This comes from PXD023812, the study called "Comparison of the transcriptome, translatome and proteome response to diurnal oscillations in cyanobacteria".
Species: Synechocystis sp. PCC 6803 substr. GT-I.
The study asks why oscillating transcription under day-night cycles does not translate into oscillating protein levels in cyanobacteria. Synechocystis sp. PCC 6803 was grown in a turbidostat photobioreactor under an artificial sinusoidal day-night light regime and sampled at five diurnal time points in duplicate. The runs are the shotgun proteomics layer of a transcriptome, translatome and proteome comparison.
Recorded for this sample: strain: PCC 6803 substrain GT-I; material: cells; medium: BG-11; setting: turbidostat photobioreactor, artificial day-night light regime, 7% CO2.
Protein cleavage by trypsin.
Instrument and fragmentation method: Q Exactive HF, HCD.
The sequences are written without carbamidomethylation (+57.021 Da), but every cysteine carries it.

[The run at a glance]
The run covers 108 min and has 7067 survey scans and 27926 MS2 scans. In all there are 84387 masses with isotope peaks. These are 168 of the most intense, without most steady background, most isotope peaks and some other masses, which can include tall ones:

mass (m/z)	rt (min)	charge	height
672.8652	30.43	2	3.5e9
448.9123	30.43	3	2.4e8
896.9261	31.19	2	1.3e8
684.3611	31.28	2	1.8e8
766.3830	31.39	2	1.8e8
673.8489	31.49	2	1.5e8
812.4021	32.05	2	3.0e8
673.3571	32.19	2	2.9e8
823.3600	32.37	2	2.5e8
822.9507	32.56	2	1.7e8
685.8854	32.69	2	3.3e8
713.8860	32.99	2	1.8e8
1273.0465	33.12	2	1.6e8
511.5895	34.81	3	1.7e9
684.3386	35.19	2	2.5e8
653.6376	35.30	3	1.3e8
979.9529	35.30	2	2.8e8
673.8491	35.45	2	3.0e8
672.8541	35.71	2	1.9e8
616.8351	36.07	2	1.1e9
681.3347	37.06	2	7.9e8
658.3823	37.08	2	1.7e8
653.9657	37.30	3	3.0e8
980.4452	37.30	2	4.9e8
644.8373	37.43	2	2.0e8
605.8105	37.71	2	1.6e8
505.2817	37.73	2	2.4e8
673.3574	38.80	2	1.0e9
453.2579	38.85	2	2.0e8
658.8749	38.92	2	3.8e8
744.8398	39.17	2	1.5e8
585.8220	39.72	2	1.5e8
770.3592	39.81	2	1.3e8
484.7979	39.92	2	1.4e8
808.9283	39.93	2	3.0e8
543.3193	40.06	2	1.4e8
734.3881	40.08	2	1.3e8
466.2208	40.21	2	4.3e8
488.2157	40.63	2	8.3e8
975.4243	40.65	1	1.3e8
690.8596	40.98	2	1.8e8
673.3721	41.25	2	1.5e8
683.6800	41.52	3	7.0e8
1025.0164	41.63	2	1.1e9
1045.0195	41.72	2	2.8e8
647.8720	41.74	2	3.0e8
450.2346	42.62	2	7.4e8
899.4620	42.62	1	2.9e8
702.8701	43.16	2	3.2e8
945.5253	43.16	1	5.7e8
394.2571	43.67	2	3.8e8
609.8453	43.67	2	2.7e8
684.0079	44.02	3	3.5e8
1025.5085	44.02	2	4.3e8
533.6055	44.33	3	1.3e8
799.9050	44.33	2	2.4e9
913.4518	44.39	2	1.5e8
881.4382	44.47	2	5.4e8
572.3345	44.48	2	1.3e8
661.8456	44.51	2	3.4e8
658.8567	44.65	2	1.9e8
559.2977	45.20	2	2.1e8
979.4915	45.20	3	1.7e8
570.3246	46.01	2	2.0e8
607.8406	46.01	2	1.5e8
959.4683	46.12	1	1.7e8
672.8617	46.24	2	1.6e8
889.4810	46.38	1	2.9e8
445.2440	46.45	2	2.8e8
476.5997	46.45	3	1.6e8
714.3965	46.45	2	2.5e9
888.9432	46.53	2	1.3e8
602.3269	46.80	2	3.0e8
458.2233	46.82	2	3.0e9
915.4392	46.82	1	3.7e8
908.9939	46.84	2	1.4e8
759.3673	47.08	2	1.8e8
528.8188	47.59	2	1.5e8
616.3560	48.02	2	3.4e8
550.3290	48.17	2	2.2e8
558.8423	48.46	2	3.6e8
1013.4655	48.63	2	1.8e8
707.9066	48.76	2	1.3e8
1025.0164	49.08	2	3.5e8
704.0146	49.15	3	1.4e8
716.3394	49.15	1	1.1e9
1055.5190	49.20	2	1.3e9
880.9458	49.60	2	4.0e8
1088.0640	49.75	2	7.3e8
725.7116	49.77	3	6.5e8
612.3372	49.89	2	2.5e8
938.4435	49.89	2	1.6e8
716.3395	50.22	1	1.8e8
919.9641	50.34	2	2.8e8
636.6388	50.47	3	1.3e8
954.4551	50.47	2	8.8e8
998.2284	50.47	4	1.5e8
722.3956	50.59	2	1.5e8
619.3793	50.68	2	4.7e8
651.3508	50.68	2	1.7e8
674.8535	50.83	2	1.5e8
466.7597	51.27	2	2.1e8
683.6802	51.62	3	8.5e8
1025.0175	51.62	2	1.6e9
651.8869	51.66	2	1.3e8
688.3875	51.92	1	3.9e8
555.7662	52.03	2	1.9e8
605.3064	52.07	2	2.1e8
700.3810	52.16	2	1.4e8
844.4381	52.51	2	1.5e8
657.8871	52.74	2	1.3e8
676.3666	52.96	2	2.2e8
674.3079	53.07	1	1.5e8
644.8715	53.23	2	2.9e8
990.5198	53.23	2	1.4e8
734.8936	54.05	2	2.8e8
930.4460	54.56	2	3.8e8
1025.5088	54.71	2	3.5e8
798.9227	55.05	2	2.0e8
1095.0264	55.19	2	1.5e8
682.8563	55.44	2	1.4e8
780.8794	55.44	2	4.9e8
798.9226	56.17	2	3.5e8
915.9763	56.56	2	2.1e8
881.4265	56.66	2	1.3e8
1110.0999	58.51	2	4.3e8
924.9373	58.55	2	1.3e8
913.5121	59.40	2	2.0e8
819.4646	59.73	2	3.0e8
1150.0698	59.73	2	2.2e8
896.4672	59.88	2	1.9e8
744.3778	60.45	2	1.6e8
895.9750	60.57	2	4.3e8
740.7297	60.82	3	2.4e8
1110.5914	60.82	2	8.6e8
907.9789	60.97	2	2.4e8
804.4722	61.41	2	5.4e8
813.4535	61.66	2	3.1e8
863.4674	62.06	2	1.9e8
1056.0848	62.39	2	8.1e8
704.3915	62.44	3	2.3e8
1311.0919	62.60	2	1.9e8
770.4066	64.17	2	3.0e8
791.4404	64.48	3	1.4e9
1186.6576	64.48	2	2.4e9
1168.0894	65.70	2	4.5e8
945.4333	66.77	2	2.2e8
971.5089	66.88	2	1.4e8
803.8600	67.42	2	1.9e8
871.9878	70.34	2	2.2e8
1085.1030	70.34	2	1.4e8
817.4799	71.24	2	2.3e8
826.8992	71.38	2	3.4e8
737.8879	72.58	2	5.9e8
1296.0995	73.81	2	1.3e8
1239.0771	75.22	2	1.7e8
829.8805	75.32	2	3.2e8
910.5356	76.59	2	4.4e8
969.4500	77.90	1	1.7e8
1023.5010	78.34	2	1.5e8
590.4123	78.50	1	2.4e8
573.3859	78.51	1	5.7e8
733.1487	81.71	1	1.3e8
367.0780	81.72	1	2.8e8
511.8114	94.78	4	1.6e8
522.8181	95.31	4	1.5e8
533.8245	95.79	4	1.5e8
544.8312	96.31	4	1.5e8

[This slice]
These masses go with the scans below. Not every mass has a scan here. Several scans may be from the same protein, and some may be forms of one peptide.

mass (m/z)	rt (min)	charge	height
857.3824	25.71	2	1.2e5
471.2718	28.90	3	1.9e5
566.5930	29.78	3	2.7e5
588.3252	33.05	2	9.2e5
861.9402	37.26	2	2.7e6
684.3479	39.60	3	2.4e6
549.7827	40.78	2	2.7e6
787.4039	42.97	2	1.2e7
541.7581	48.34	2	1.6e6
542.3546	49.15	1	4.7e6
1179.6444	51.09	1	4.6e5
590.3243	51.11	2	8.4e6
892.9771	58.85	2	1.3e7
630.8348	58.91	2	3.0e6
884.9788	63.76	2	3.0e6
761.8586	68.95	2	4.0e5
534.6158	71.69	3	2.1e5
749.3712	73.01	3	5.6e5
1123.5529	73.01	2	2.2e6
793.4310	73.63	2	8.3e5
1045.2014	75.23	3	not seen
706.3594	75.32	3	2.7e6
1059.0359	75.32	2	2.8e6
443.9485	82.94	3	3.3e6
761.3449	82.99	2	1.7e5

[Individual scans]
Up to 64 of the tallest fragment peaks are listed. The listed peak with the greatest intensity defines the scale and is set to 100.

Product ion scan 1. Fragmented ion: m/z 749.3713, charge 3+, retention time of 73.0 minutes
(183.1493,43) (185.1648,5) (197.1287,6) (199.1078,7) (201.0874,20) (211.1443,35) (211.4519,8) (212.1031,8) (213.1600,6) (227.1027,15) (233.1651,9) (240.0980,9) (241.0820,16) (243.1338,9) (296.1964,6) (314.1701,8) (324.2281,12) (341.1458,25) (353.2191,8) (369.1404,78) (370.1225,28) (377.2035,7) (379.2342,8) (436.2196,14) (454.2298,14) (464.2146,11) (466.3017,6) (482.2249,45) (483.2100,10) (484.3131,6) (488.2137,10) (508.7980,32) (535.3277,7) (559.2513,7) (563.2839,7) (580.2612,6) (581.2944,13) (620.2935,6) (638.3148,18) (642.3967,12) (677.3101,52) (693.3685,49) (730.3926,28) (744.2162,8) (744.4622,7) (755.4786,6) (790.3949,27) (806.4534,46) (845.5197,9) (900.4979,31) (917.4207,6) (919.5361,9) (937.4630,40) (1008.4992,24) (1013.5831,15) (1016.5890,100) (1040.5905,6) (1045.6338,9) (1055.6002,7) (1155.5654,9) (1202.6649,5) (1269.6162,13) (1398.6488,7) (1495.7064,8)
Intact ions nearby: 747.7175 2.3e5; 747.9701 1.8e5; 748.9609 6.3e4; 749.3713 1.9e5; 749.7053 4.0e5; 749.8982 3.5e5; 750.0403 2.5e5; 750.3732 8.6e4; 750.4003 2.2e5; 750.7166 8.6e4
Assigned peaks: 377.2035 -> y(3) +TEK, 620.2935 -> y(5) +NE, 677.3101 -> y(6) +G, 790.3949 -> y(7) +L, 937.4630 -> y(8) +F, 1008.4992 -> y(9) +A, 1155.5654 -> y(10) +F, 1269.6162 -> y(11) +N, 1398.6488 -> y(12) +E, 1495.7064 -> y(13) +P, 240.0980 -> b(3) +[-17.0265]-QGA, 369.1404 -> b(4) +E, 482.2249 -> b(5) +L, 581.2944 -> b(6) +V, 638.3148 -> b(7) +G, 464.2146 -> b(5)-H2O, 563.2839 -> b(6)-H2O, 212.1031 -> a(3), 341.1458 -> a(4), 454.2298 -> a(5), 314.1701 -> int(AEL), 488.2137 -> int(PENF), 559.2513 -> int(PENFA)
Possible sequences: {"[-17.0265]-QGAELVGLPENFAFLGNETEK": 0.99}
From: Deaminated glutathione amidase (sll0601, P55175)
Probable second peptide in the scan: LGLSLLGIPVLDRM, charge 2, m/z 748.95; its peaks: 484.3131 -> b(5), 730.3926 -> y(6), 900.4979 -> y(8), 1013.5831 -> y(9)

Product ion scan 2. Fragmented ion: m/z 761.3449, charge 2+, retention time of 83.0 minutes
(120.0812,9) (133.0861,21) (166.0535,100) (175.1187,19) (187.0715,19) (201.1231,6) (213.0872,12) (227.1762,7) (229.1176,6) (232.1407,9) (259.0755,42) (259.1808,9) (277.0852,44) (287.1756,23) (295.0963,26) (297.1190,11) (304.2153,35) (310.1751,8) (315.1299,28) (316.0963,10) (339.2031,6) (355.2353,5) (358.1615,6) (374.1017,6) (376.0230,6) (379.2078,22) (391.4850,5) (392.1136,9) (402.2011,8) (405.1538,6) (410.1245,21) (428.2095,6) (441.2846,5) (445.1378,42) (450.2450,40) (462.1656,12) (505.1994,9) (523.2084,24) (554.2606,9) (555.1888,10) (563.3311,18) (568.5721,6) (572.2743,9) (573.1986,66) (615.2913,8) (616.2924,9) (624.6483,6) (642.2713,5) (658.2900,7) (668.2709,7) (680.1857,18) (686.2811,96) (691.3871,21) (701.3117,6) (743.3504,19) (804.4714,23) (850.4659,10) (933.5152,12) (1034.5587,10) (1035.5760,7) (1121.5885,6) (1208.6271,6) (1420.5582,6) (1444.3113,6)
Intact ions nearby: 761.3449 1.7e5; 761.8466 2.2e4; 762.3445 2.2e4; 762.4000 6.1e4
Assigned peaks: 166.0535 -> y(1) +M[+15.9949], 295.0963 -> y(2) +E, 410.1245 -> y(3) +D, 523.2084 -> y(4) +L, 259.0755 -> b(2) +[-17.0265]-QM[+15.9949], 316.0963 -> b(3) +G, 445.1378 -> b(4) +E, 573.1986 -> b(5) +Q, 686.2811 -> b(6) +L, 277.0852 -> y(2)-H2O, 392.1136 -> y(3)-H2O, 505.1994 -> y(4)-H2O, 555.1888 -> b(5)-H2O, 668.2709 -> b(6)-H2O, 658.2900 -> a(6), 187.0715 -> int(GE), 201.1231 -> int(LS), 227.1762 -> int(LL), 229.1176 -> int(LD), 297.1190 -> int(GEQ-H2O), 315.1299 -> int(GEQ), 355.2353 -> int(QLL), 358.1615 -> int(LDE), 462.1656 -> int(M[+15.9949]GEQ)
Possible sequences: {"[-17.0265]-QM[+15.9949]GEQLLSILDEM[+15.9949]": 0.99}
From: 3-isopropylmalate dehydrogenase (leuB, P73960)

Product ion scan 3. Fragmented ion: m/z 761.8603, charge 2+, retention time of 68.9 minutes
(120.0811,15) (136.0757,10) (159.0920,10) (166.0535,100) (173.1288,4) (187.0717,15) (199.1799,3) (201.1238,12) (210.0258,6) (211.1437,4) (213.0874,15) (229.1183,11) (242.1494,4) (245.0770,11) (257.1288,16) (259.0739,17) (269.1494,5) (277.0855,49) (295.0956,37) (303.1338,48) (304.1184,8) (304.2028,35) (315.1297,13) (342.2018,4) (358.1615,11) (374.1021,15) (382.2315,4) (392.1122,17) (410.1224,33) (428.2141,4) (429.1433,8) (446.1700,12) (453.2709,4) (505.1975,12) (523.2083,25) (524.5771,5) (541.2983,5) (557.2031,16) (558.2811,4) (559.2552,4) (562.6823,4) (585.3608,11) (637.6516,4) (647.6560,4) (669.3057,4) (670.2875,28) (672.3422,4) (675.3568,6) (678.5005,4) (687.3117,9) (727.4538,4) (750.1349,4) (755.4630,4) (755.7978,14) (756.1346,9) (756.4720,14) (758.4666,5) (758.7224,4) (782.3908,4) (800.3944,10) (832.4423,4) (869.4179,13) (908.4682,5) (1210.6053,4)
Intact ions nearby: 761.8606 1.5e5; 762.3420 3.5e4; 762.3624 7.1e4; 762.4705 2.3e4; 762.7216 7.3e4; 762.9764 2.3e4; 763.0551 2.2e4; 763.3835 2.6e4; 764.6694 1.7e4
Compared with scan 2, this peptide measures about 1.03 Da heavier. The peaks in common include scan 2's y(1), y(2), y(3) and y(4). Moved by the same mass: scan 2's b(4) to 446.1700, b(6) to 687.3117.
Assigned peaks: 166.0535 -> y(1) +M[+15.9949], 295.0956 -> y(2) +E, 410.1224 -> y(3) +D, 523.2083 -> y(4) +L, 446.1700 -> b(4), 687.3117 -> b(6) +QL, 800.3944 -> b(7) +L, 277.0855 -> y(2)-H2O, 392.1122 -> y(3)-H2O, 505.1975 -> y(4)-H2O, 429.1433 -> b(4)-NH3, 557.2031 -> b(5)-NH3, 669.3057 -> b(6)-H2O, 670.2875 -> b(6)-NH3, 782.3908 -> b(7)-H2O, 869.4179 -> b(8)-H2O, 1210.6053 -> b(11)-H2O, 173.1288 -> int(LS-CO), 187.0717 -> int(GE), 201.1238 -> int(LS), 229.1183 -> int(LD), 242.1494 -> int(QL), 245.0770 -> int(DE), 315.1297 -> int(GEQ), 342.2018 -> int(ILD), 358.1615 -> int(LDE), 428.2141 -> int(GEQL)
Possible sequences: {"QMGEQLLSILDEM[+15.9949]": 0.99}
From: 3-isopropylmalate dehydrogenase (leuB, P73960)

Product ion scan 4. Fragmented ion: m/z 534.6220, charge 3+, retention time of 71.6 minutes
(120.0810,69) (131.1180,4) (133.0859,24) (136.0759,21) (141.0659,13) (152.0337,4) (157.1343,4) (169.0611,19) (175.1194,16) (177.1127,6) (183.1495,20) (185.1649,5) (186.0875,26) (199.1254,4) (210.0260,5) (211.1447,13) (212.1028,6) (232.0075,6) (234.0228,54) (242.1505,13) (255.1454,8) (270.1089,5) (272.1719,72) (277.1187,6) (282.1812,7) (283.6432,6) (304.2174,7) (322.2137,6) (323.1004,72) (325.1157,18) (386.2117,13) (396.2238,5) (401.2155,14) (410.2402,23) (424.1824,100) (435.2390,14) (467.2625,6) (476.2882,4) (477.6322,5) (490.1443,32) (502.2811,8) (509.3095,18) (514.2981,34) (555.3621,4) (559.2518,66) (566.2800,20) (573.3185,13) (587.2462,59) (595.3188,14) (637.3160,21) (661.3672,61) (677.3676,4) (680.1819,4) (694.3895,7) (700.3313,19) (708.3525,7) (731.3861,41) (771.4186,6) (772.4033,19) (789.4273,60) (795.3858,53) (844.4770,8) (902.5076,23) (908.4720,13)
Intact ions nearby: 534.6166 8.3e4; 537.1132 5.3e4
Assigned peaks: 175.1194 -> y(1) +R, 435.2390 -> y(3) +M[+15.9949]L, 566.2800 -> y(4) +M, 283.6432 -> y(4)++, 637.3160 -> y(5) +A, 708.3525 -> y(6) +A, 795.3858 -> y(7) +S, 908.4720 -> y(8) +L, 186.0875 -> b(2) +AN, 396.2238 -> b(4) +PL, 467.2625 -> b(5) +A, 595.3188 -> b(6) +Q, 694.3895 -> b(7) +V, 502.2811 -> y(4)-CH4SO, 573.3185 -> y(5)-CH4SO, 731.3861 -> y(7)-CH4SO, 844.4770 -> y(8)-CH4SO, 169.0611 -> b(2)-NH3, 677.3676 -> b(7)-NH3, 255.1454 -> a(3)
Possible sequences: {"ANPLAQVLSAAMM[+15.9949]LR": 0.95}
From: 3-isopropylmalate dehydrogenase (leuB, P73960)

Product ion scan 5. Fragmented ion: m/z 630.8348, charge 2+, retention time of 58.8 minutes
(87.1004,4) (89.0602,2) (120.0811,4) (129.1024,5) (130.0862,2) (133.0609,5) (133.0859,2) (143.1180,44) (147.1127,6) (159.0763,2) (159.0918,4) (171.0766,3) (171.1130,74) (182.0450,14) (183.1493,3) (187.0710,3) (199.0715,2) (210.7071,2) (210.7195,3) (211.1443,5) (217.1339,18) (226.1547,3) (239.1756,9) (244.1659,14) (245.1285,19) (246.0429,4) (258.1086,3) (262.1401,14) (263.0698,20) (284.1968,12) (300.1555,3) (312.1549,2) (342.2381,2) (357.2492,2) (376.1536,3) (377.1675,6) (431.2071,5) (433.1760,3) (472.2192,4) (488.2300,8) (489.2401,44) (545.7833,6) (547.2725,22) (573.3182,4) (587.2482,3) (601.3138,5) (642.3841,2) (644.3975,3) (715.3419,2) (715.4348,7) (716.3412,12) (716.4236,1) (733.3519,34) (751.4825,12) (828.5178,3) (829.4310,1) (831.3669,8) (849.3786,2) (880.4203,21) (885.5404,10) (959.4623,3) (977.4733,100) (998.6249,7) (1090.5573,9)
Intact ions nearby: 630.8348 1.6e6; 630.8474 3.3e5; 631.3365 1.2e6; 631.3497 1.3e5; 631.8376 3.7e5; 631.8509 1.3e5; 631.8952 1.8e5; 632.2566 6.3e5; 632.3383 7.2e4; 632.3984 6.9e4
Assigned peaks: 147.1127 -> y(1) +K, 262.1401 -> y(2) +D, 377.1675 -> y(3) +D, 547.2725 -> y(5) +GL, 733.3519 -> y(6) +W, 880.4203 -> y(7) +F, 977.4733 -> y(8) +P, 489.2401 -> y(8)++, 1090.5573 -> y(9) +I, 545.7833 -> y(9)++, 171.1130 -> b(2) +AV, 284.1968 -> b(3) +I, 129.1024 -> y(1)-H2O, 130.0862 -> y(1)-NH3, 715.3419 -> y(6)-H2O, 959.4623 -> y(8)-H2O, 143.1180 -> a(2), 183.1493 -> int(IP-CO), 211.1443 -> int(IP), 217.1339 -> int(PF-CO), 245.1285 -> int(PF), 431.2071 -> int(PFW), 472.2192 -> int(WGLD), 488.2300 -> int(PFWG), 601.3138 -> int(PFWGL), 716.3412 -> int(PFWGLD), 120.0811 -> immonium F, 159.0918 -> immonium W
Possible sequences: {"AVIPFWGLDDK": 0.99}
From: Sll1071 protein (sll1071, P73281)
Probable second peptide in the scan: DM[+15.9949]LGLASSLLPK, charge 2, m/z 630.85; its peaks: 244.1659 -> y(2), 263.0698 -> b(2), 357.2492 -> y(3), 376.1536 -> b(3), 433.1760 -> b(4), 644.3975 -> y(6), 715.4348 -> y(7), 828.5178 -> y(8), 885.5404 -> y(9), 998.6249 -> y(10)

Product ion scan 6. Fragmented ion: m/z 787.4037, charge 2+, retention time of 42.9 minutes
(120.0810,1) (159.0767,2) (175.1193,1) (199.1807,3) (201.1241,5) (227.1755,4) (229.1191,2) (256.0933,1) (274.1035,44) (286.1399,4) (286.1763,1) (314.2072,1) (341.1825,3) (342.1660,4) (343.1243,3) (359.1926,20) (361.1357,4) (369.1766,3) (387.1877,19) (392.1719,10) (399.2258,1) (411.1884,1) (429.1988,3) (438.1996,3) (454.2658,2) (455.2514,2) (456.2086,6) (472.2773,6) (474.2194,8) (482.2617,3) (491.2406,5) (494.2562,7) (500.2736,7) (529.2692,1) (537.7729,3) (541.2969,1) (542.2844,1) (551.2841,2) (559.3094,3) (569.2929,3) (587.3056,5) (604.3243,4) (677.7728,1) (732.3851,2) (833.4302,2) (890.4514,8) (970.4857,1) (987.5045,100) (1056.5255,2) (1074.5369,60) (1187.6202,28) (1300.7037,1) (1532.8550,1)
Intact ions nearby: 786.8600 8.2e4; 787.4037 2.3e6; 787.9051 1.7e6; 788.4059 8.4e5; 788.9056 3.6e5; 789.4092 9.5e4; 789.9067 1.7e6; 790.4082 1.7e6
Assigned peaks: 175.1193 -> y(1) +R, 392.1719 -> y(3) +GC, 491.2406 -> y(4) +V, 604.3243 -> y(5) +L, 732.3851 -> y(6) +Q, 833.4302 -> y(7) +T, 890.4514 -> y(8) +G, 987.5045 -> y(9) +P, 494.2562 -> y(9)++, 1074.5369 -> y(10) +S, 537.7729 -> y(10)++, 1187.6202 -> y(11) +L, 1300.7037 -> y(12) +I, 159.0767 -> b(2) +TG, 274.1035 -> b(3) +D, 387.1877 -> b(4) +I, 500.2736 -> b(5) +L, 587.3056 -> b(6) +S, 970.4857 -> b(10), 1056.5255 -> y(10)-H2O, 256.0933 -> b(3)-H2O, 369.1766 -> b(4)-H2O, 482.2617 -> b(5)-H2O, 569.2929 -> b(6)-H2O, 359.1926 -> a(4), 472.2773 -> a(5), 559.3094 -> a(6), 199.1807 -> int(IL-CO), 201.1241 -> int(LS), 227.1755 -> int(IL), 229.1191 -> int(DI), 286.1399 -> int(GDI), 314.2072 -> int(ILS), 399.2258 -> int(GDIL)
Possible sequences: {"TGDILSPGTQLVGCR": 0.99}
From: 3-isopropylmalate dehydrogenase (leuB, P73960)

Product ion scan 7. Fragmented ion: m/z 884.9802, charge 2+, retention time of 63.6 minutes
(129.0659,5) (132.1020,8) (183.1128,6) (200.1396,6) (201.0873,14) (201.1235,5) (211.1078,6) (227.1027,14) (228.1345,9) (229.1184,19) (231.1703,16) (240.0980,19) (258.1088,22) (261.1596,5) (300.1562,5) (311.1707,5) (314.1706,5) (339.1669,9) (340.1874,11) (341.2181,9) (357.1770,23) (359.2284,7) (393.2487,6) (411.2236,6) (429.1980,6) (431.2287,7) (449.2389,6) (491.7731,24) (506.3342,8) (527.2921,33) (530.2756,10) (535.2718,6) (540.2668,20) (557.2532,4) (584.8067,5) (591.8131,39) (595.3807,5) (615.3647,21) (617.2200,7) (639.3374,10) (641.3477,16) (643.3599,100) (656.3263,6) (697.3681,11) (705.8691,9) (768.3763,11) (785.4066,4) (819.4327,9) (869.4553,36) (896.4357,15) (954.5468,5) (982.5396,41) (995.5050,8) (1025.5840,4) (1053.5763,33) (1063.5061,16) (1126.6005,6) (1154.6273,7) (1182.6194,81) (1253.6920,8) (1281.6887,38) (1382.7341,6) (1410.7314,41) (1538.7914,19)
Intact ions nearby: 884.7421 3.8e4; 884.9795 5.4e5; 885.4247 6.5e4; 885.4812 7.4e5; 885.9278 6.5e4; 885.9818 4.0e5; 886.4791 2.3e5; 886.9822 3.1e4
Assigned peaks: 132.1020 -> y(1) +L, 231.1703 -> y(2) +V, 359.2284 -> y(3) +Q, 1126.6005 -> y(10), 530.2756 -> b(4), 643.3599 -> b(5) +I, 869.4553 -> b(7) +PE, 982.5396 -> b(8) +I, 491.7731 -> b(8)++, 1053.5763 -> b(9) +A, 527.2921 -> b(9)++, 1182.6194 -> b(10) +E, 591.8131 -> b(10)++, 1281.6887 -> b(11) +V, 641.3477 -> b(11)++, 1410.7314 -> b(12) +E, 705.8691 -> b(12)++, 1538.7914 -> b(13) +Q, 819.4327 -> b(14)++ +V, 341.2181 -> y(3)-H2O, 615.3647 -> a(5), 954.5468 -> a(8), 1025.5840 -> a(9), 1154.6273 -> a(10), 1253.6920 -> a(11), 1382.7341 -> a(12), 200.1396 -> int(QV-CO), 201.0873 -> int(AE), 201.1235 -> int(EV-CO), 211.1078 -> int(EV-H2O), 227.1027 -> int(PE), 228.1345 -> int(QV), 229.1184 -> int(EV), 240.0980 -> int(EQ-H2O), 258.1088 -> int(EQ), 300.1562 -> int(AEV), 314.1706 -> int(EIA), 339.1669 -> int(VEQ-H2O), 340.1874 -> int(IPE), 357.1770 -> int(VEQ), 411.2236 -> int(PEIA), 429.1980 -> int(AEVE), 540.2668 -> int(PEIAE), 639.3374 -> int(PEIAEV)
Possible sequences: {"LREMIPEIAEVEQVL": 0.99}
From: NifU protein (ssl2667, P74558)

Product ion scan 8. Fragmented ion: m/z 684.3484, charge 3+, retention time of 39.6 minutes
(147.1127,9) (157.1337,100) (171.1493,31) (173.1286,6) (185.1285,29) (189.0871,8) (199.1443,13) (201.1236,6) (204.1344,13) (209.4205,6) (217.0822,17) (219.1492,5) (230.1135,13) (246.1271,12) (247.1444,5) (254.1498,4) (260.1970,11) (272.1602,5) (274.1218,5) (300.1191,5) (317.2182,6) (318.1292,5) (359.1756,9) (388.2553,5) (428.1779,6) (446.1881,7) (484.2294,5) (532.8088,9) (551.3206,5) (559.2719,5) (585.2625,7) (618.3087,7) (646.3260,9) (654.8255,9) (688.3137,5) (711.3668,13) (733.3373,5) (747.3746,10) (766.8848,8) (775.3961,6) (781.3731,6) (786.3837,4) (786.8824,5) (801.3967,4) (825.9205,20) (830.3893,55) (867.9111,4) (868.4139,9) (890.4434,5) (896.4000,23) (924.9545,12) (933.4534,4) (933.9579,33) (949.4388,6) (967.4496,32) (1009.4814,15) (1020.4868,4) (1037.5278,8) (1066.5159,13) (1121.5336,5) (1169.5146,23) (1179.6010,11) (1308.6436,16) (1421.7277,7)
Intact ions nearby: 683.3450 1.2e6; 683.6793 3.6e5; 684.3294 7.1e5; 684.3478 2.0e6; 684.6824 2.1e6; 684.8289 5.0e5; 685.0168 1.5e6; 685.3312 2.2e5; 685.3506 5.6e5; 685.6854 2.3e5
Assigned peaks: 147.1127 -> y(1) +K, 260.1970 -> y(2) +L, 618.3087 -> y(5) +NDE, 733.3373 -> y(6) +D, 830.3893 -> y(7) +P, 967.4496 -> y(8) +H, 484.2294 -> y(8)++, 1066.5159 -> y(9) +V, 1179.6010 -> y(10) +L, 1308.6436 -> y(11) +E, 654.8255 -> y(11)++, 1421.7277 -> y(12) +I, 711.3668 -> y(12)++, 775.3961 -> y(13)++ +Q, 825.9205 -> y(14)++ +T, 890.4434 -> y(15)++ +E, 933.9579 -> y(16)++ +S, 185.1285 -> b(2) +AI, 272.1602 -> b(3) +S, 949.4388 -> y(8)-H2O, 766.8848 -> y(13)-NH3++, 924.9545 -> y(16)-H2O++, 254.1498 -> b(3)-H2O, 157.1337 -> a(2), 173.1286 -> int(IS-CO), 189.0871 -> int(SE-CO), 201.1236 -> int(IS), 217.0822 -> int(SE), 230.1135 -> int(TQ), 300.1191 -> int(SET-H2O), 318.1292 -> int(SET), 446.1881 -> int(SETQ)
Possible sequences: {"AISETQIELVHPDNDELK": 0.99}
From: Sll1109 protein (sll1109, P74708)

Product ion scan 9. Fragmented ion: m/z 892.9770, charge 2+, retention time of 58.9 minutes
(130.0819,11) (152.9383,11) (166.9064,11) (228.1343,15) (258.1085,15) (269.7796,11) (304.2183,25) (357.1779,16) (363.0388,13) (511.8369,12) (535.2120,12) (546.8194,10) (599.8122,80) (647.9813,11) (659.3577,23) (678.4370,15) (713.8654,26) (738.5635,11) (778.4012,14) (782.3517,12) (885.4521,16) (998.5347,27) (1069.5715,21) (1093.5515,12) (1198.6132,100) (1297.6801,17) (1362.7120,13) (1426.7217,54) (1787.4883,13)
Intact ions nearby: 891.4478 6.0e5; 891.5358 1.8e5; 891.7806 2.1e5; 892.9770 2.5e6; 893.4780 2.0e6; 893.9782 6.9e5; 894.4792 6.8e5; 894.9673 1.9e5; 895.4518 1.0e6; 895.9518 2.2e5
Compared with scan 7, this peptide measures about 15.99 Da heavier. Moved by the same mass: that scan's b(5) to 659.3577, b(7) to 885.4521, b(8) to 998.5347, b(9) to 1069.5715, b(10) to 1198.6132.
Assigned peaks: 659.3577 -> b(5), 885.4521 -> b(7) +PE, 998.5347 -> b(8) +I, 1069.5715 -> b(9) +A, 1198.6132 -> b(10) +E, 599.8122 -> b(10)++, 1297.6801 -> b(11) +V, 1426.7217 -> b(12) +E, 713.8654 -> b(12)++, 228.1343 -> int(QV), 258.1085 -> int(EQ), 357.1779 -> int(VEQ)
Possible sequences: {"LREM[+15.9949]IPEIAEVEQVL": 0.99}
From: NifU protein (ssl2667, P74558)

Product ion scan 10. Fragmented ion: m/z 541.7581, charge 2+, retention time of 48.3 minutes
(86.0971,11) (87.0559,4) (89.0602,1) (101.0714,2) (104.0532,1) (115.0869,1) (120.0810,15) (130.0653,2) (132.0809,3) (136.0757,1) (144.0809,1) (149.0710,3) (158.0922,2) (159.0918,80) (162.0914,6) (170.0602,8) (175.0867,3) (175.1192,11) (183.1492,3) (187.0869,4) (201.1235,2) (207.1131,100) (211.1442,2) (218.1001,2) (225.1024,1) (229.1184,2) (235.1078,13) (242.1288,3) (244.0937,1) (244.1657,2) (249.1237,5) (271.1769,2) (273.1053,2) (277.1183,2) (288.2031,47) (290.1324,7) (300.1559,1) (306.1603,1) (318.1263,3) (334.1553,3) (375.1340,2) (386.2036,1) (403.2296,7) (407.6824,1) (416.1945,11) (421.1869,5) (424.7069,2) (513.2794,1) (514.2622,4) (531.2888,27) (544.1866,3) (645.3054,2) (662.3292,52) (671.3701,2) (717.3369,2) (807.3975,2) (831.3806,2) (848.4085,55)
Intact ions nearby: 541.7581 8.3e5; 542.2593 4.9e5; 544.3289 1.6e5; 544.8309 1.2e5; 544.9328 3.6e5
Assigned peaks: 175.1192 -> y(1) +R, 288.2031 -> y(2) +L, 403.2296 -> y(3) +D, 531.2888 -> y(4) +Q, 662.3292 -> y(5) +M, 848.4085 -> y(6) +W, 424.7069 -> y(6)++, 235.1078 -> b(2) +SF, 421.1869 -> b(3) +W, 158.0922 -> y(1)-NH3, 271.1769 -> y(2)-NH3, 386.2036 -> y(3)-NH3, 513.2794 -> y(4)-H2O, 514.2622 -> y(4)-NH3, 645.3054 -> y(5)-NH3, 831.3806 -> y(6)-NH3, 416.1945 -> y(6)-NH3++, 207.1131 -> a(2), 201.1235 -> int(DL-CO), 229.1184 -> int(DL), 244.0937 -> int(QD), 290.1324 -> int(WM-CO), 306.1603 -> int(FW-CO), 318.1263 -> int(WM), 334.1553 -> int(FW), 375.1340 -> int(MQD), 86.0971 -> immonium L/I, 101.0714 -> immonium Q, 104.0532 -> immonium M, 120.0810 -> immonium F, 159.0918 -> immonium W
Possible sequences: {"SFWMQDLR": 0.99}
From: Slr0600 protein (slr0600, P74746)

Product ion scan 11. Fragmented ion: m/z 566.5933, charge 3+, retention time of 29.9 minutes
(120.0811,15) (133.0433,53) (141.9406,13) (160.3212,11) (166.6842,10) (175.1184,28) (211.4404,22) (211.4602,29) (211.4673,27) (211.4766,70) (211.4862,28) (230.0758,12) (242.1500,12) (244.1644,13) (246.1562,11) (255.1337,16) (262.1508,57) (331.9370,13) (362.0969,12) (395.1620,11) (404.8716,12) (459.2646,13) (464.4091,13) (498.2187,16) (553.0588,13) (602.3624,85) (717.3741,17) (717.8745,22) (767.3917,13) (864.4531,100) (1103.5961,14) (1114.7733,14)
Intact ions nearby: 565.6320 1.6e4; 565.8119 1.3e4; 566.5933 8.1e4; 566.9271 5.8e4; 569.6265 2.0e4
Assigned peaks: 767.3917 -> y(7), 864.4531 -> y(8) +P, 242.1500 -> b(2) +LQ, 133.0433 -> immonium C(cam)
Possible sequences: {"LQGACGSCPSSTMTLK": 0.60}
From: NifU protein (ssl2667, P74558), if the peptide is right

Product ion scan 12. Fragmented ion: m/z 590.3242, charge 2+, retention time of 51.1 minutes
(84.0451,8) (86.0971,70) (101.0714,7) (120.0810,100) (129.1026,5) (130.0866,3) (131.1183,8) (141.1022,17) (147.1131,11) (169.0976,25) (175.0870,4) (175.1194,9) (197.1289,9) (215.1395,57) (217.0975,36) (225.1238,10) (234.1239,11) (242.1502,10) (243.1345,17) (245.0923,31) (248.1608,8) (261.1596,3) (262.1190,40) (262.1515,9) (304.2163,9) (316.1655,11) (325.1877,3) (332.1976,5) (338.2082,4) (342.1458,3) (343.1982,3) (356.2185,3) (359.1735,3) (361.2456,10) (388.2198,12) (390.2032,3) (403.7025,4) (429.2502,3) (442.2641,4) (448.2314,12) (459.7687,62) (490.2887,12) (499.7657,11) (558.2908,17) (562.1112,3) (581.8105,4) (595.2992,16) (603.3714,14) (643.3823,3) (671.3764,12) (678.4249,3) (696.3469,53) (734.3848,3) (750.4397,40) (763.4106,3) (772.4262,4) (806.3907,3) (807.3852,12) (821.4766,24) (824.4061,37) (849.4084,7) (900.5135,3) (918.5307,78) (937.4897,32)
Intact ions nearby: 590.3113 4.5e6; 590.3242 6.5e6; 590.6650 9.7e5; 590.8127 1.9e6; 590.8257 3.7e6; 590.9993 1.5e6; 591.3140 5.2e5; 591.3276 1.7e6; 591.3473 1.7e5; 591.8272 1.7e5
Assigned peaks: 147.1131 -> y(1) +K, 248.1608 -> y(2) +T, 361.2456 -> y(3) +L, 490.2887 -> y(4) +E, 603.3714 -> y(5) +L, 750.4397 -> y(6) +F, 821.4766 -> y(7) +A, 918.5307 -> y(8) +P, 459.7687 -> y(8)++, 262.1190 -> b(2) +FN, 359.1735 -> b(3) +P, 129.1026 -> y(1)-H2O, 130.0866 -> y(1)-NH3, 900.5135 -> y(8)-H2O, 245.0923 -> b(2)-NH3, 342.1458 -> b(3)-NH3, 234.1239 -> a(2), 581.8105 -> precursor-NH3++, 141.1022 -> int(PA-CO), 169.0976 -> int(PA), 225.1238 -> int(LE-H2O), 243.1345 -> int(LE), 261.1596 -> int(FL), 316.1655 -> int(PAF), 332.1976 -> int(AFL), 338.2082 -> int(LEL-H2O), 356.2185 -> int(LEL), 390.2032 -> int(FLE), 429.2502 -> int(PAFL), 558.2908 -> int(PAFLE), 671.3764 -> int(PAFLEL), 84.0451 -> immonium E-H2O, 86.0971 -> immonium L/I, 120.0810 -> immonium F
Possible sequences: {"FNPAFLELTK": 0.99}
From: Slr0338 protein (slr0338, Q55548)
Probable second peptide in the scan: ITQVIGPVIDAQFPSGK, charge 3, m/z 590.67; its peaks: 215.1395 -> b(2), 343.1982 -> b(3), 388.2198 -> y(4), 442.2641 -> b(4), 734.3848 -> y(7), 849.4084 -> y(8)

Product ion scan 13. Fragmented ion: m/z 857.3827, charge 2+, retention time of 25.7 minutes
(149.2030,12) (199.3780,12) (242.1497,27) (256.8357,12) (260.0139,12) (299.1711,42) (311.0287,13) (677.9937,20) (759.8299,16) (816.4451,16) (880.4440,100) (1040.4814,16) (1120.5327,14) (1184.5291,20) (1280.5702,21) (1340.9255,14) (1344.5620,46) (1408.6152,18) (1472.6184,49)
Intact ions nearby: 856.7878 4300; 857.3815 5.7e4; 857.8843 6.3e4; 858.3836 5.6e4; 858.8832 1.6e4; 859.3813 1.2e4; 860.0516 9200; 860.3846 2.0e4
Assigned peaks: 880.4440 -> y(8), 1040.4814 -> y(9) +C, 1184.5291 -> y(11) +GS, 1344.5620 -> y(12) +C, 1472.6184 -> y(14) +GA, 242.1497 -> b(2) +LQ, 299.1711 -> b(3) +G, 816.4451 -> y(8)-CH4SO, 1120.5327 -> y(11)-CH4SO, 1408.6152 -> y(14)-CH4SO
Possible sequences: {"LQGACGSCPSSTM[+15.9949]TLK": 0.90}
From: NifU protein (ssl2667, P74558)

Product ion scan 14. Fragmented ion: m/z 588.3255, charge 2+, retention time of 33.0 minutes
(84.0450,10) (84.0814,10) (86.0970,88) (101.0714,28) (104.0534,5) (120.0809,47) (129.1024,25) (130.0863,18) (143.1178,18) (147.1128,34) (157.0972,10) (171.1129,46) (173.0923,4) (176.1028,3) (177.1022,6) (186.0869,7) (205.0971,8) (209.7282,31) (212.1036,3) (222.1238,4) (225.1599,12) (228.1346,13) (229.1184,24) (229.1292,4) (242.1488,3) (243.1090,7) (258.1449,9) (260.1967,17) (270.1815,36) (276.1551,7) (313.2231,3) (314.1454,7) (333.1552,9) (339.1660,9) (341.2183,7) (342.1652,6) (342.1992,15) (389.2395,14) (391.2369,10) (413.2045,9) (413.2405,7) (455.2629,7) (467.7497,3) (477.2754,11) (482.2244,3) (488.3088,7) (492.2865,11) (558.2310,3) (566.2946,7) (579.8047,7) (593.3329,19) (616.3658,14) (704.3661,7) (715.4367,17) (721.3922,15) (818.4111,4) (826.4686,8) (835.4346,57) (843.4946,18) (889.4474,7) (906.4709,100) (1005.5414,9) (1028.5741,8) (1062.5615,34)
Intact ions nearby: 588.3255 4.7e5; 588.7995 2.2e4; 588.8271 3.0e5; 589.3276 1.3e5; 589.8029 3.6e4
Assigned peaks: 147.1128 -> y(1) +K, 260.1967 -> y(2) +L, 391.2369 -> y(3) +M, 492.2865 -> y(4) +T, 593.3329 -> y(5) +T, 721.3922 -> y(6) +Q, 835.4346 -> y(7) +N, 906.4709 -> y(8) +A, 1005.5414 -> y(9) +V, 1062.5615 -> y(10) +G, 171.1129 -> b(2) +LG, 270.1815 -> b(3) +V, 341.2183 -> b(4) +A, 455.2629 -> b(5) +N, 129.1024 -> y(1)-H2O, 130.0863 -> y(1)-NH3, 704.3661 -> y(6)-NH3, 818.4111 -> y(7)-NH3, 889.4474 -> y(8)-NH3, 566.2946 -> b(6)-NH3, 143.1178 -> a(2), 313.2231 -> a(4), 157.0972 -> int(GV), 186.0869 -> int(AN), 228.1346 -> int(GVA), 243.1090 -> int(NQ), 314.1454 -> int(ANQ), 84.0450 -> immonium Q-NH3, 84.0814 -> immonium K-NH3, 86.0970 -> immonium L/I, 101.0714 -> immonium Q, 104.0534 -> immonium M
Possible sequences: {"LGVANQTTMLK": 0.99}
From: 4-hydroxy-3-methylbut-2-enyl diphosphate reductase (ispH, Q55643)

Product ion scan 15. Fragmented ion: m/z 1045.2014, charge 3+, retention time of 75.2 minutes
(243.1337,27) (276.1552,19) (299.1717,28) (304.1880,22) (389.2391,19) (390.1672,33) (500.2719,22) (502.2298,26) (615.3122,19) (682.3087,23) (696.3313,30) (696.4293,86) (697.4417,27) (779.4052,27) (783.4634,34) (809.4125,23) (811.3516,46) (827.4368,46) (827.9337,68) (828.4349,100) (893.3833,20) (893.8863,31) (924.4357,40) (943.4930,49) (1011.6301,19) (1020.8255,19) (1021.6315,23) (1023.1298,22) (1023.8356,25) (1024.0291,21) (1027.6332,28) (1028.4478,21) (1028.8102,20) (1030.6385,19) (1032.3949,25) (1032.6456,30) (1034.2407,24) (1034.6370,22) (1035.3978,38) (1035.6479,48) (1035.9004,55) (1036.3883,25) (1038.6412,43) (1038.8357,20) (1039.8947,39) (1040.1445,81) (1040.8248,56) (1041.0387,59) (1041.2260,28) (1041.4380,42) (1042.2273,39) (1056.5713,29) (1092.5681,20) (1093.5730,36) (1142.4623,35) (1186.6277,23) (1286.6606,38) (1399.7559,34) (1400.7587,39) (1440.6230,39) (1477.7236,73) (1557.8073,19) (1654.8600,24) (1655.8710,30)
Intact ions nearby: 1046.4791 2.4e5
Assigned peaks: 276.1552 -> y(2) +EK, 389.2391 -> y(3) +I, 696.4293 -> y(6) +PPL, 783.4634 -> y(7) +S, 943.4930 -> y(8) +C, 1056.5713 -> y(9) +L, 1286.6606 -> y(11) +TE, 1399.7559 -> y(12) +L, 243.1337 -> b(2) +LE, 682.3087 -> b(5) +FEY, 811.3516 -> b(6) +E, 924.4357 -> b(7) +I, 1400.7587 -> y(12) M+1
Possible sequences: {"LEFEYEIPAVDANQILTELCSPPLIEK via the M+2 peak": 0.90}
From: Slr0698 protein (slr0698, Q55960)

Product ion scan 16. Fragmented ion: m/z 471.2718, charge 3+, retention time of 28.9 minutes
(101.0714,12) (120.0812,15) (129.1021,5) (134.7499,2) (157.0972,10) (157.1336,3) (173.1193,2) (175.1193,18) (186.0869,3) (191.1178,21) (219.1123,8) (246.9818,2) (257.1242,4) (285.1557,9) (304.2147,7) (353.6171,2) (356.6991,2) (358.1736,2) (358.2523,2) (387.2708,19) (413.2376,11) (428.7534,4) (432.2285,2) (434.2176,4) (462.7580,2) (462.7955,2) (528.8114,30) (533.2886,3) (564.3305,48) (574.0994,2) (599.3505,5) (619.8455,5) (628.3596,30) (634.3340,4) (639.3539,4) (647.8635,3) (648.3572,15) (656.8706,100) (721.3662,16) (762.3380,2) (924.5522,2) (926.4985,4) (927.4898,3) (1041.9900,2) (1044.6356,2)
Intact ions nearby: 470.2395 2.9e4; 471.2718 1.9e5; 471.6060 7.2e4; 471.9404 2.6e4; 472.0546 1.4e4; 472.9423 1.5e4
Assigned peaks: 175.1193 -> y(1) +R, 387.2708 -> y(3) +LV, 599.3505 -> y(5) +PD, 428.7534 -> y(7)++ +TR, 528.8114 -> y(9)++ +LS, 564.3305 -> y(10)++ +A, 628.3596 -> y(11)++ +Q, 656.8706 -> y(12)++ +G, 157.0972 -> b(2) +VG, 285.1557 -> b(3) +Q, 926.4985 -> y(8)-NH3, 619.8455 -> y(11)-NH3++, 647.8635 -> y(12)-H2O++, 648.3572 -> y(12)-NH3++, 129.1021 -> a(2), 186.0869 -> int(GQ), 257.1242 -> int(GQA), 101.0714 -> immonium Q
Possible sequences: {"VGQALSTRPDLVR": 0.99}
From: Uncharacterized protein slr1919 (slr1919, P73121)
Probable second peptide in the scan: AFSTVVCR, charge 2, m/z 470.24; its peaks: 219.1123 -> b(2), 434.2176 -> y(3), 533.2886 -> y(4), 634.3340 -> y(5), 721.3662 -> y(6)

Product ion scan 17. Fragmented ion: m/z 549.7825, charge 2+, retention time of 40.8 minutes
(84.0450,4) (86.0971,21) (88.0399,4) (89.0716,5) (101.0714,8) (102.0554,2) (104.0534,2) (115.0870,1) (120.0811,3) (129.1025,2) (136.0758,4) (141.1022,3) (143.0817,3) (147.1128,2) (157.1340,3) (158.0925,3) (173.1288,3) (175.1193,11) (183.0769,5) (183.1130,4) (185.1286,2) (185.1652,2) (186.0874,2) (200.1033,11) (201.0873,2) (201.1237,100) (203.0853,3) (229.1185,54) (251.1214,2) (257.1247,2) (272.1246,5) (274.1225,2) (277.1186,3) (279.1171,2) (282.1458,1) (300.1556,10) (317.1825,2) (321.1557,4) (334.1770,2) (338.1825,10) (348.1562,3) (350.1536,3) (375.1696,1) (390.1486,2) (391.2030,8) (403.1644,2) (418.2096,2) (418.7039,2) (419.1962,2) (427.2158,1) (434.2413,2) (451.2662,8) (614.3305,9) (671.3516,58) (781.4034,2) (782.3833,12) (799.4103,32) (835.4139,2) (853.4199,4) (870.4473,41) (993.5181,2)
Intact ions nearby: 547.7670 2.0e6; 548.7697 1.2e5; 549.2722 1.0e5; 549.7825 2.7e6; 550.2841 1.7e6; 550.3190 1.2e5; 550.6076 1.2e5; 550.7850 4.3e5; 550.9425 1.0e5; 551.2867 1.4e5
Assigned peaks: 175.1193 -> y(1) +R, 338.1825 -> y(2) +Y, 451.2662 -> y(3) +L, 614.3305 -> y(4) +Y, 671.3516 -> y(5) +G, 799.4103 -> y(6) +Q, 870.4473 -> y(7) +A, 229.1185 -> b(2) +DL, 300.1556 -> b(3) +A, 158.0925 -> y(1)-NH3, 321.1557 -> y(2)-NH3, 434.2413 -> y(3)-NH3, 782.3833 -> y(6)-NH3, 853.4199 -> y(7)-NH3, 427.2158 -> y(7)-NH3++, 282.1458 -> b(3)-H2O, 88.0399 -> a(1), 201.1237 -> a(2), 157.1340 -> int(LA-CO), 185.1286 -> int(LA), 186.0874 -> int(QG), 200.1033 -> int(AQ), 257.1247 -> int(AQG), 334.1770 -> int(GYL), 84.0450 -> immonium Q-NH3, 86.0971 -> immonium L/I, 101.0714 -> immonium Q, 136.0758 -> immonium Y
Possible sequences: {"DLAQGYLYR": 0.99}
From: Slr0698 protein (slr0698, Q55960)

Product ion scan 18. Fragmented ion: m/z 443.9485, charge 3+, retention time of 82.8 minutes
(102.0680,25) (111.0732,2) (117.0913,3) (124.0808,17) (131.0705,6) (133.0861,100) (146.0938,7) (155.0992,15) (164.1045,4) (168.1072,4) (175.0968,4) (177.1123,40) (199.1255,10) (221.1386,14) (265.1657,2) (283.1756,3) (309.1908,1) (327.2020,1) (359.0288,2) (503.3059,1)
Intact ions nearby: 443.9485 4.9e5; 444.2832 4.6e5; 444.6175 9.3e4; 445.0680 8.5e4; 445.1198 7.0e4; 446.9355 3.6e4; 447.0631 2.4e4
Assigned peaks: none
Possible sequences: no peptide assigned

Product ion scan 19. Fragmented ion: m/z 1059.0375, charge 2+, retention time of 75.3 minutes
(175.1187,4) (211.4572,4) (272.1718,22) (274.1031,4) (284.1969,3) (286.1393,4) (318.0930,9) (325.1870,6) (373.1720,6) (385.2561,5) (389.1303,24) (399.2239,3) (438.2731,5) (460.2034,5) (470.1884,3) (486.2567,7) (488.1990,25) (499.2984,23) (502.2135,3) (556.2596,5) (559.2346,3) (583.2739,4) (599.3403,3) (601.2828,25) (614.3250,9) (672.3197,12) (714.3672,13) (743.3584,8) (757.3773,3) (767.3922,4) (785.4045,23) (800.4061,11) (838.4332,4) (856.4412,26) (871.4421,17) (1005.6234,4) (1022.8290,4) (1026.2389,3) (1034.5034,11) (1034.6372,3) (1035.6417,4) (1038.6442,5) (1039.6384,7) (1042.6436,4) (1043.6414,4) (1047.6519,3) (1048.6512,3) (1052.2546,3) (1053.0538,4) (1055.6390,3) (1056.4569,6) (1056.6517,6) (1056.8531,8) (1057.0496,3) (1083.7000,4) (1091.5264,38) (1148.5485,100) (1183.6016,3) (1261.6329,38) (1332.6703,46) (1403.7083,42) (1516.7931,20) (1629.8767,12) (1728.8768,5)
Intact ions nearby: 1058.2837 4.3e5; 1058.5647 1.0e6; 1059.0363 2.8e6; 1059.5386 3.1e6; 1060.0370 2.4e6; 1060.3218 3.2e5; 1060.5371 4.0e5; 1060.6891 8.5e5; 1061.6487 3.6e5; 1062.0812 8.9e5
Assigned peaks: 175.1187 -> y(1) +R, 272.1718 -> y(2) +P, 385.2561 -> y(3) +L, 499.2984 -> y(4) +N, 614.3250 -> y(5) +D, 800.4061 -> y(6) +W, 871.4421 -> y(7) +A, 1034.5034 -> y(8) +Y, 1091.5264 -> y(9) +G, 1148.5485 -> y(10) +G, 1261.6329 -> y(11) +I, 1332.6703 -> y(12) +A, 1403.7083 -> y(13) +A, 1516.7931 -> y(14) +L, 1629.8767 -> y(15) +L, 318.0930 -> b(3) +DSD, 389.1303 -> b(4) +A, 488.1990 -> b(5) +V, 601.2828 -> b(6) +L, 714.3672 -> b(7) +L, 785.4045 -> b(8) +A, 856.4412 -> b(9) +A, 470.1884 -> b(5)-H2O, 583.2739 -> b(6)-H2O, 767.3922 -> b(8)-H2O, 838.4332 -> b(9)-H2O, 460.2034 -> a(5), 274.1031 -> int(SDA), 284.1969 -> int(AVL), 286.1393 -> int(DAV), 325.1870 -> int(NLP), 373.1720 -> int(SDAV), 399.2239 -> int(DAVL)
Possible sequences: {"DSDAVLLAAIGGYAWDNLPR": 0.99}
From: 3-isopropylmalate dehydrogenase (leuB, P73960)

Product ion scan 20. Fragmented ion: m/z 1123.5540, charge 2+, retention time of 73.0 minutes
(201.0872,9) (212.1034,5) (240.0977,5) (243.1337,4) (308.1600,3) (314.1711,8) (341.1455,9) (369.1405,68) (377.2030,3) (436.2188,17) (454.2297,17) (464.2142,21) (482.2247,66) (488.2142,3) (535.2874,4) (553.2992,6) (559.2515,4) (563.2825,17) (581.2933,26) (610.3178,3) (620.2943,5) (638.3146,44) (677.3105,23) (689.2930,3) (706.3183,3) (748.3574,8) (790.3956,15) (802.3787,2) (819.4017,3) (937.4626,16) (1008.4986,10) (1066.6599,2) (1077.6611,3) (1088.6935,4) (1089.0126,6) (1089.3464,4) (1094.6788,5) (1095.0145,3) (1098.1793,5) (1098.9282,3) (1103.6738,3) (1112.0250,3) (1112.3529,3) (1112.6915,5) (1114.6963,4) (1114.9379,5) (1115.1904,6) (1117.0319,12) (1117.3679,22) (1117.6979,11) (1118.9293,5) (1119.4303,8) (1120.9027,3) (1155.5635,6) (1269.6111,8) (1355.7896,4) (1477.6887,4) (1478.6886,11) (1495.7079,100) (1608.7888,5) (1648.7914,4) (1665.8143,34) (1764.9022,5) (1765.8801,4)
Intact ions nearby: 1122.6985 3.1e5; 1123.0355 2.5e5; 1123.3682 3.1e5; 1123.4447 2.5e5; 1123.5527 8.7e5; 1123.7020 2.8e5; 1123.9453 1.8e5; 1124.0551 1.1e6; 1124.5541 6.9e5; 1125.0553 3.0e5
The same neutral mass as scan 1, in a different charge state and at about the same time. Shared peaks include scan 1's y(5), y(6), y(7), y(8), y(9), y(10), y(11) and y(13).
Assigned peaks: 377.2030 -> y(3) +TEK, 620.2943 -> y(5) +NE, 677.3105 -> y(6) +G, 790.3956 -> y(7) +L, 937.4626 -> y(8) +F, 1008.4986 -> y(9) +A, 1155.5635 -> y(10) +F, 1269.6111 -> y(11) +N, 1495.7079 -> y(13) +PE, 748.3574 -> y(13)++, 1608.7888 -> y(14) +L, 1665.8143 -> y(15) +G, 240.0977 -> b(3) +[-17.0265]-QGA, 369.1405 -> b(4) +E, 482.2247 -> b(5) +L, 581.2933 -> b(6) +V, 638.3146 -> b(7) +G, 1477.6887 -> y(13)-H2O, 1478.6886 -> y(13)-NH3, 1648.7914 -> y(15)-NH3, 464.2142 -> b(5)-H2O, 563.2825 -> b(6)-H2O, 212.1034 -> a(3), 341.1455 -> a(4), 454.2297 -> a(5), 553.2992 -> a(6), 610.3178 -> a(7), 201.0872 -> int(AE), 243.1337 -> int(EL), 314.1711 -> int(AEL), 488.2142 -> int(PENF), 559.2515 -> int(PENFA), 706.3183 -> int(PENFAF)
Possible sequences: {"[-17.0265]-QGAELVGLPENFAFLGNETEK": 0.99}
From: Deaminated glutathione amidase (sll0601, P55175)

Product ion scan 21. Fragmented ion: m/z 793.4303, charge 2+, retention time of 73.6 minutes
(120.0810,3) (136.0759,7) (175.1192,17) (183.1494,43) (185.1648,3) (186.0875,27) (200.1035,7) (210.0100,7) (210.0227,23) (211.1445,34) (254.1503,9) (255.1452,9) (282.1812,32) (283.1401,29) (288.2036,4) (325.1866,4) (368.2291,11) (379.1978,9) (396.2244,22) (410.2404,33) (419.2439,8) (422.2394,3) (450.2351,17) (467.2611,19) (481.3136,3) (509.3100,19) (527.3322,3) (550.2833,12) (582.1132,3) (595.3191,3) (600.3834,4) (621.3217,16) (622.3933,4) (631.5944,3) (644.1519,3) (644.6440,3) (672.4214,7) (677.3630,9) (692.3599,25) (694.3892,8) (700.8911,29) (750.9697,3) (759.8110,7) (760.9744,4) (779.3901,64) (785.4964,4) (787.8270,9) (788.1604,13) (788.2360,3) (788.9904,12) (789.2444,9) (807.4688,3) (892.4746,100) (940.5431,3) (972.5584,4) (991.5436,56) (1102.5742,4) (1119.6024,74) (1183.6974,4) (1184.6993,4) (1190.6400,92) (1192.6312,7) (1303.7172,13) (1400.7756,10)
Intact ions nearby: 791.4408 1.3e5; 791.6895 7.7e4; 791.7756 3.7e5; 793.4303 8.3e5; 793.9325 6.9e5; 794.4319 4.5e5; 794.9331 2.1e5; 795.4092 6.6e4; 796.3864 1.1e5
Against scan 4, the neutral mass is about 16.00 Da lighter. The peaks in common include that scan's b(2), b(4), b(5), b(6), b(7) and y(1). Shifted by that mass: scan 4's y(3) to 419.2439, y(4) to 550.2833, y(5) to 621.3217, y(6) to 692.3599, y(7) to 779.3901.
Assigned peaks: 175.1192 -> y(1) +R, 288.2036 -> y(2) +L, 419.2439 -> y(3) +M, 550.2833 -> y(4) +M, 621.3217 -> y(5) +A, 692.3599 -> y(6) +A, 779.3901 -> y(7) +S, 892.4746 -> y(8) +L, 991.5436 -> y(9) +V, 1119.6024 -> y(10) +Q, 1190.6400 -> y(11) +A, 1303.7172 -> y(12) +L, 1400.7756 -> y(13) +P, 700.8911 -> y(13)++, 186.0875 -> b(2) +AN, 283.1401 -> b(3) +P, 396.2244 -> b(4) +L, 467.2611 -> b(5) +A, 595.3191 -> b(6) +Q, 694.3892 -> b(7) +V, 807.4688 -> b(8) +L, 1102.5742 -> y(10)-NH3, 379.1978 -> b(4)-NH3, 450.2351 -> b(5)-NH3, 677.3630 -> b(7)-NH3, 255.1452 -> a(3), 368.2291 -> a(4), 183.1494 -> int(PL-CO), 200.1035 -> int(AQ), 211.1445 -> int(PL), 282.1812 -> int(PLA), 325.1866 -> int(NPL), 410.2404 -> int(PLAQ), 509.3100 -> int(PLAQV), 622.3933 -> int(PLAQVL)
Possible sequences: {"ANPLAQVLSAAMMLR": 0.99}
From: 3-isopropylmalate dehydrogenase (leuB, P73960)

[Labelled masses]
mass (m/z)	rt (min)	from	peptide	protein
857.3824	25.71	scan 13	LQGACGSCPSSTM[+15.9949]TLK	NifU protein (P74558)
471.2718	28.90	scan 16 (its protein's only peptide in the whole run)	VGQALSTRPDLVR	slr1919 (rests on one peptide)
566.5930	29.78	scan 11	LQGACGSCPSSTMTLK (uncertain)	NifU protein (P74558), if the peptide is right
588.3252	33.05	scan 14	LGVANQTTMLK	ispH
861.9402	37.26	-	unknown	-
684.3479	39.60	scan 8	AISETQIELVHPDNDELK	Sll1109 protein (P74708)
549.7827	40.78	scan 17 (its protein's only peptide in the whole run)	DLAQGYLYR	Slr0698 protein (Q55960) (rests on one peptide)
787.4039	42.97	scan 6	TGDILSPGTQLVGCR	leuB
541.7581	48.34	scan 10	SFWMQDLR	Slr0600 protein (P74746)
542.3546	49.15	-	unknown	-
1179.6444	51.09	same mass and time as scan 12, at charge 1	FNPAFLELTK	Slr0338 protein (Q55548)
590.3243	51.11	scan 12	FNPAFLELTK	Slr0338 protein (Q55548)
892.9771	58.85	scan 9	LREM[+15.9949]IPEIAEVEQVL	NifU protein (P74558)
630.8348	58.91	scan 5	AVIPFWGLDDK	Sll1071 protein (P73281)
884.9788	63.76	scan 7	LREMIPEIAEVEQVL	NifU protein (P74558)
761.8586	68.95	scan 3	QMGEQLLSILDEM[+15.9949]	leuB
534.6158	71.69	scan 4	ANPLAQVLSAAMM[+15.9949]LR	leuB
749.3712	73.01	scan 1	[-17.0265]-QGAELVGLPENFAFLGNETEK	sll0601
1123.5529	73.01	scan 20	[-17.0265]-QGAELVGLPENFAFLGNETEK	sll0601
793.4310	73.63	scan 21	ANPLAQVLSAAMMLR	leuB
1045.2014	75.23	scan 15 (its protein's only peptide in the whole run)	LEFEYEIPAVDANQILTELCSPPLIEK via the M+2 peak	Slr0698 protein (Q55960) (rests on one peptide)
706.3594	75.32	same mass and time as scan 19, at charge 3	DSDAVLLAAIGGYAWDNLPR	leuB
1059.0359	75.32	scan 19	DSDAVLLAAIGGYAWDNLPR	leuB
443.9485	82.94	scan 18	unknown	-
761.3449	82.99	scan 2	[-17.0265]-QM[+15.9949]GEQLLSILDEM[+15.9949]	leuB

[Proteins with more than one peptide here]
- Scans 2, 3, 4, 6, 19 and 21: 4 peptides of 3-isopropylmalate dehydrogenase (leuB, P73960). These scans cover residues 67-86, 295-309 and 335-362 of its 362 residues.
- Scans 7, 9 and 13: 2 peptides of NifU protein (ssl2667, P74558). These scans cover residues 40-55 and 62-76 of its 76 residues. Scan 11 may belong here too.
- Scans 15 and 17: 2 peptides of Slr0698 protein (slr0698, Q55960). These scans cover residues 18-26 and 61-87 of its 154 residues.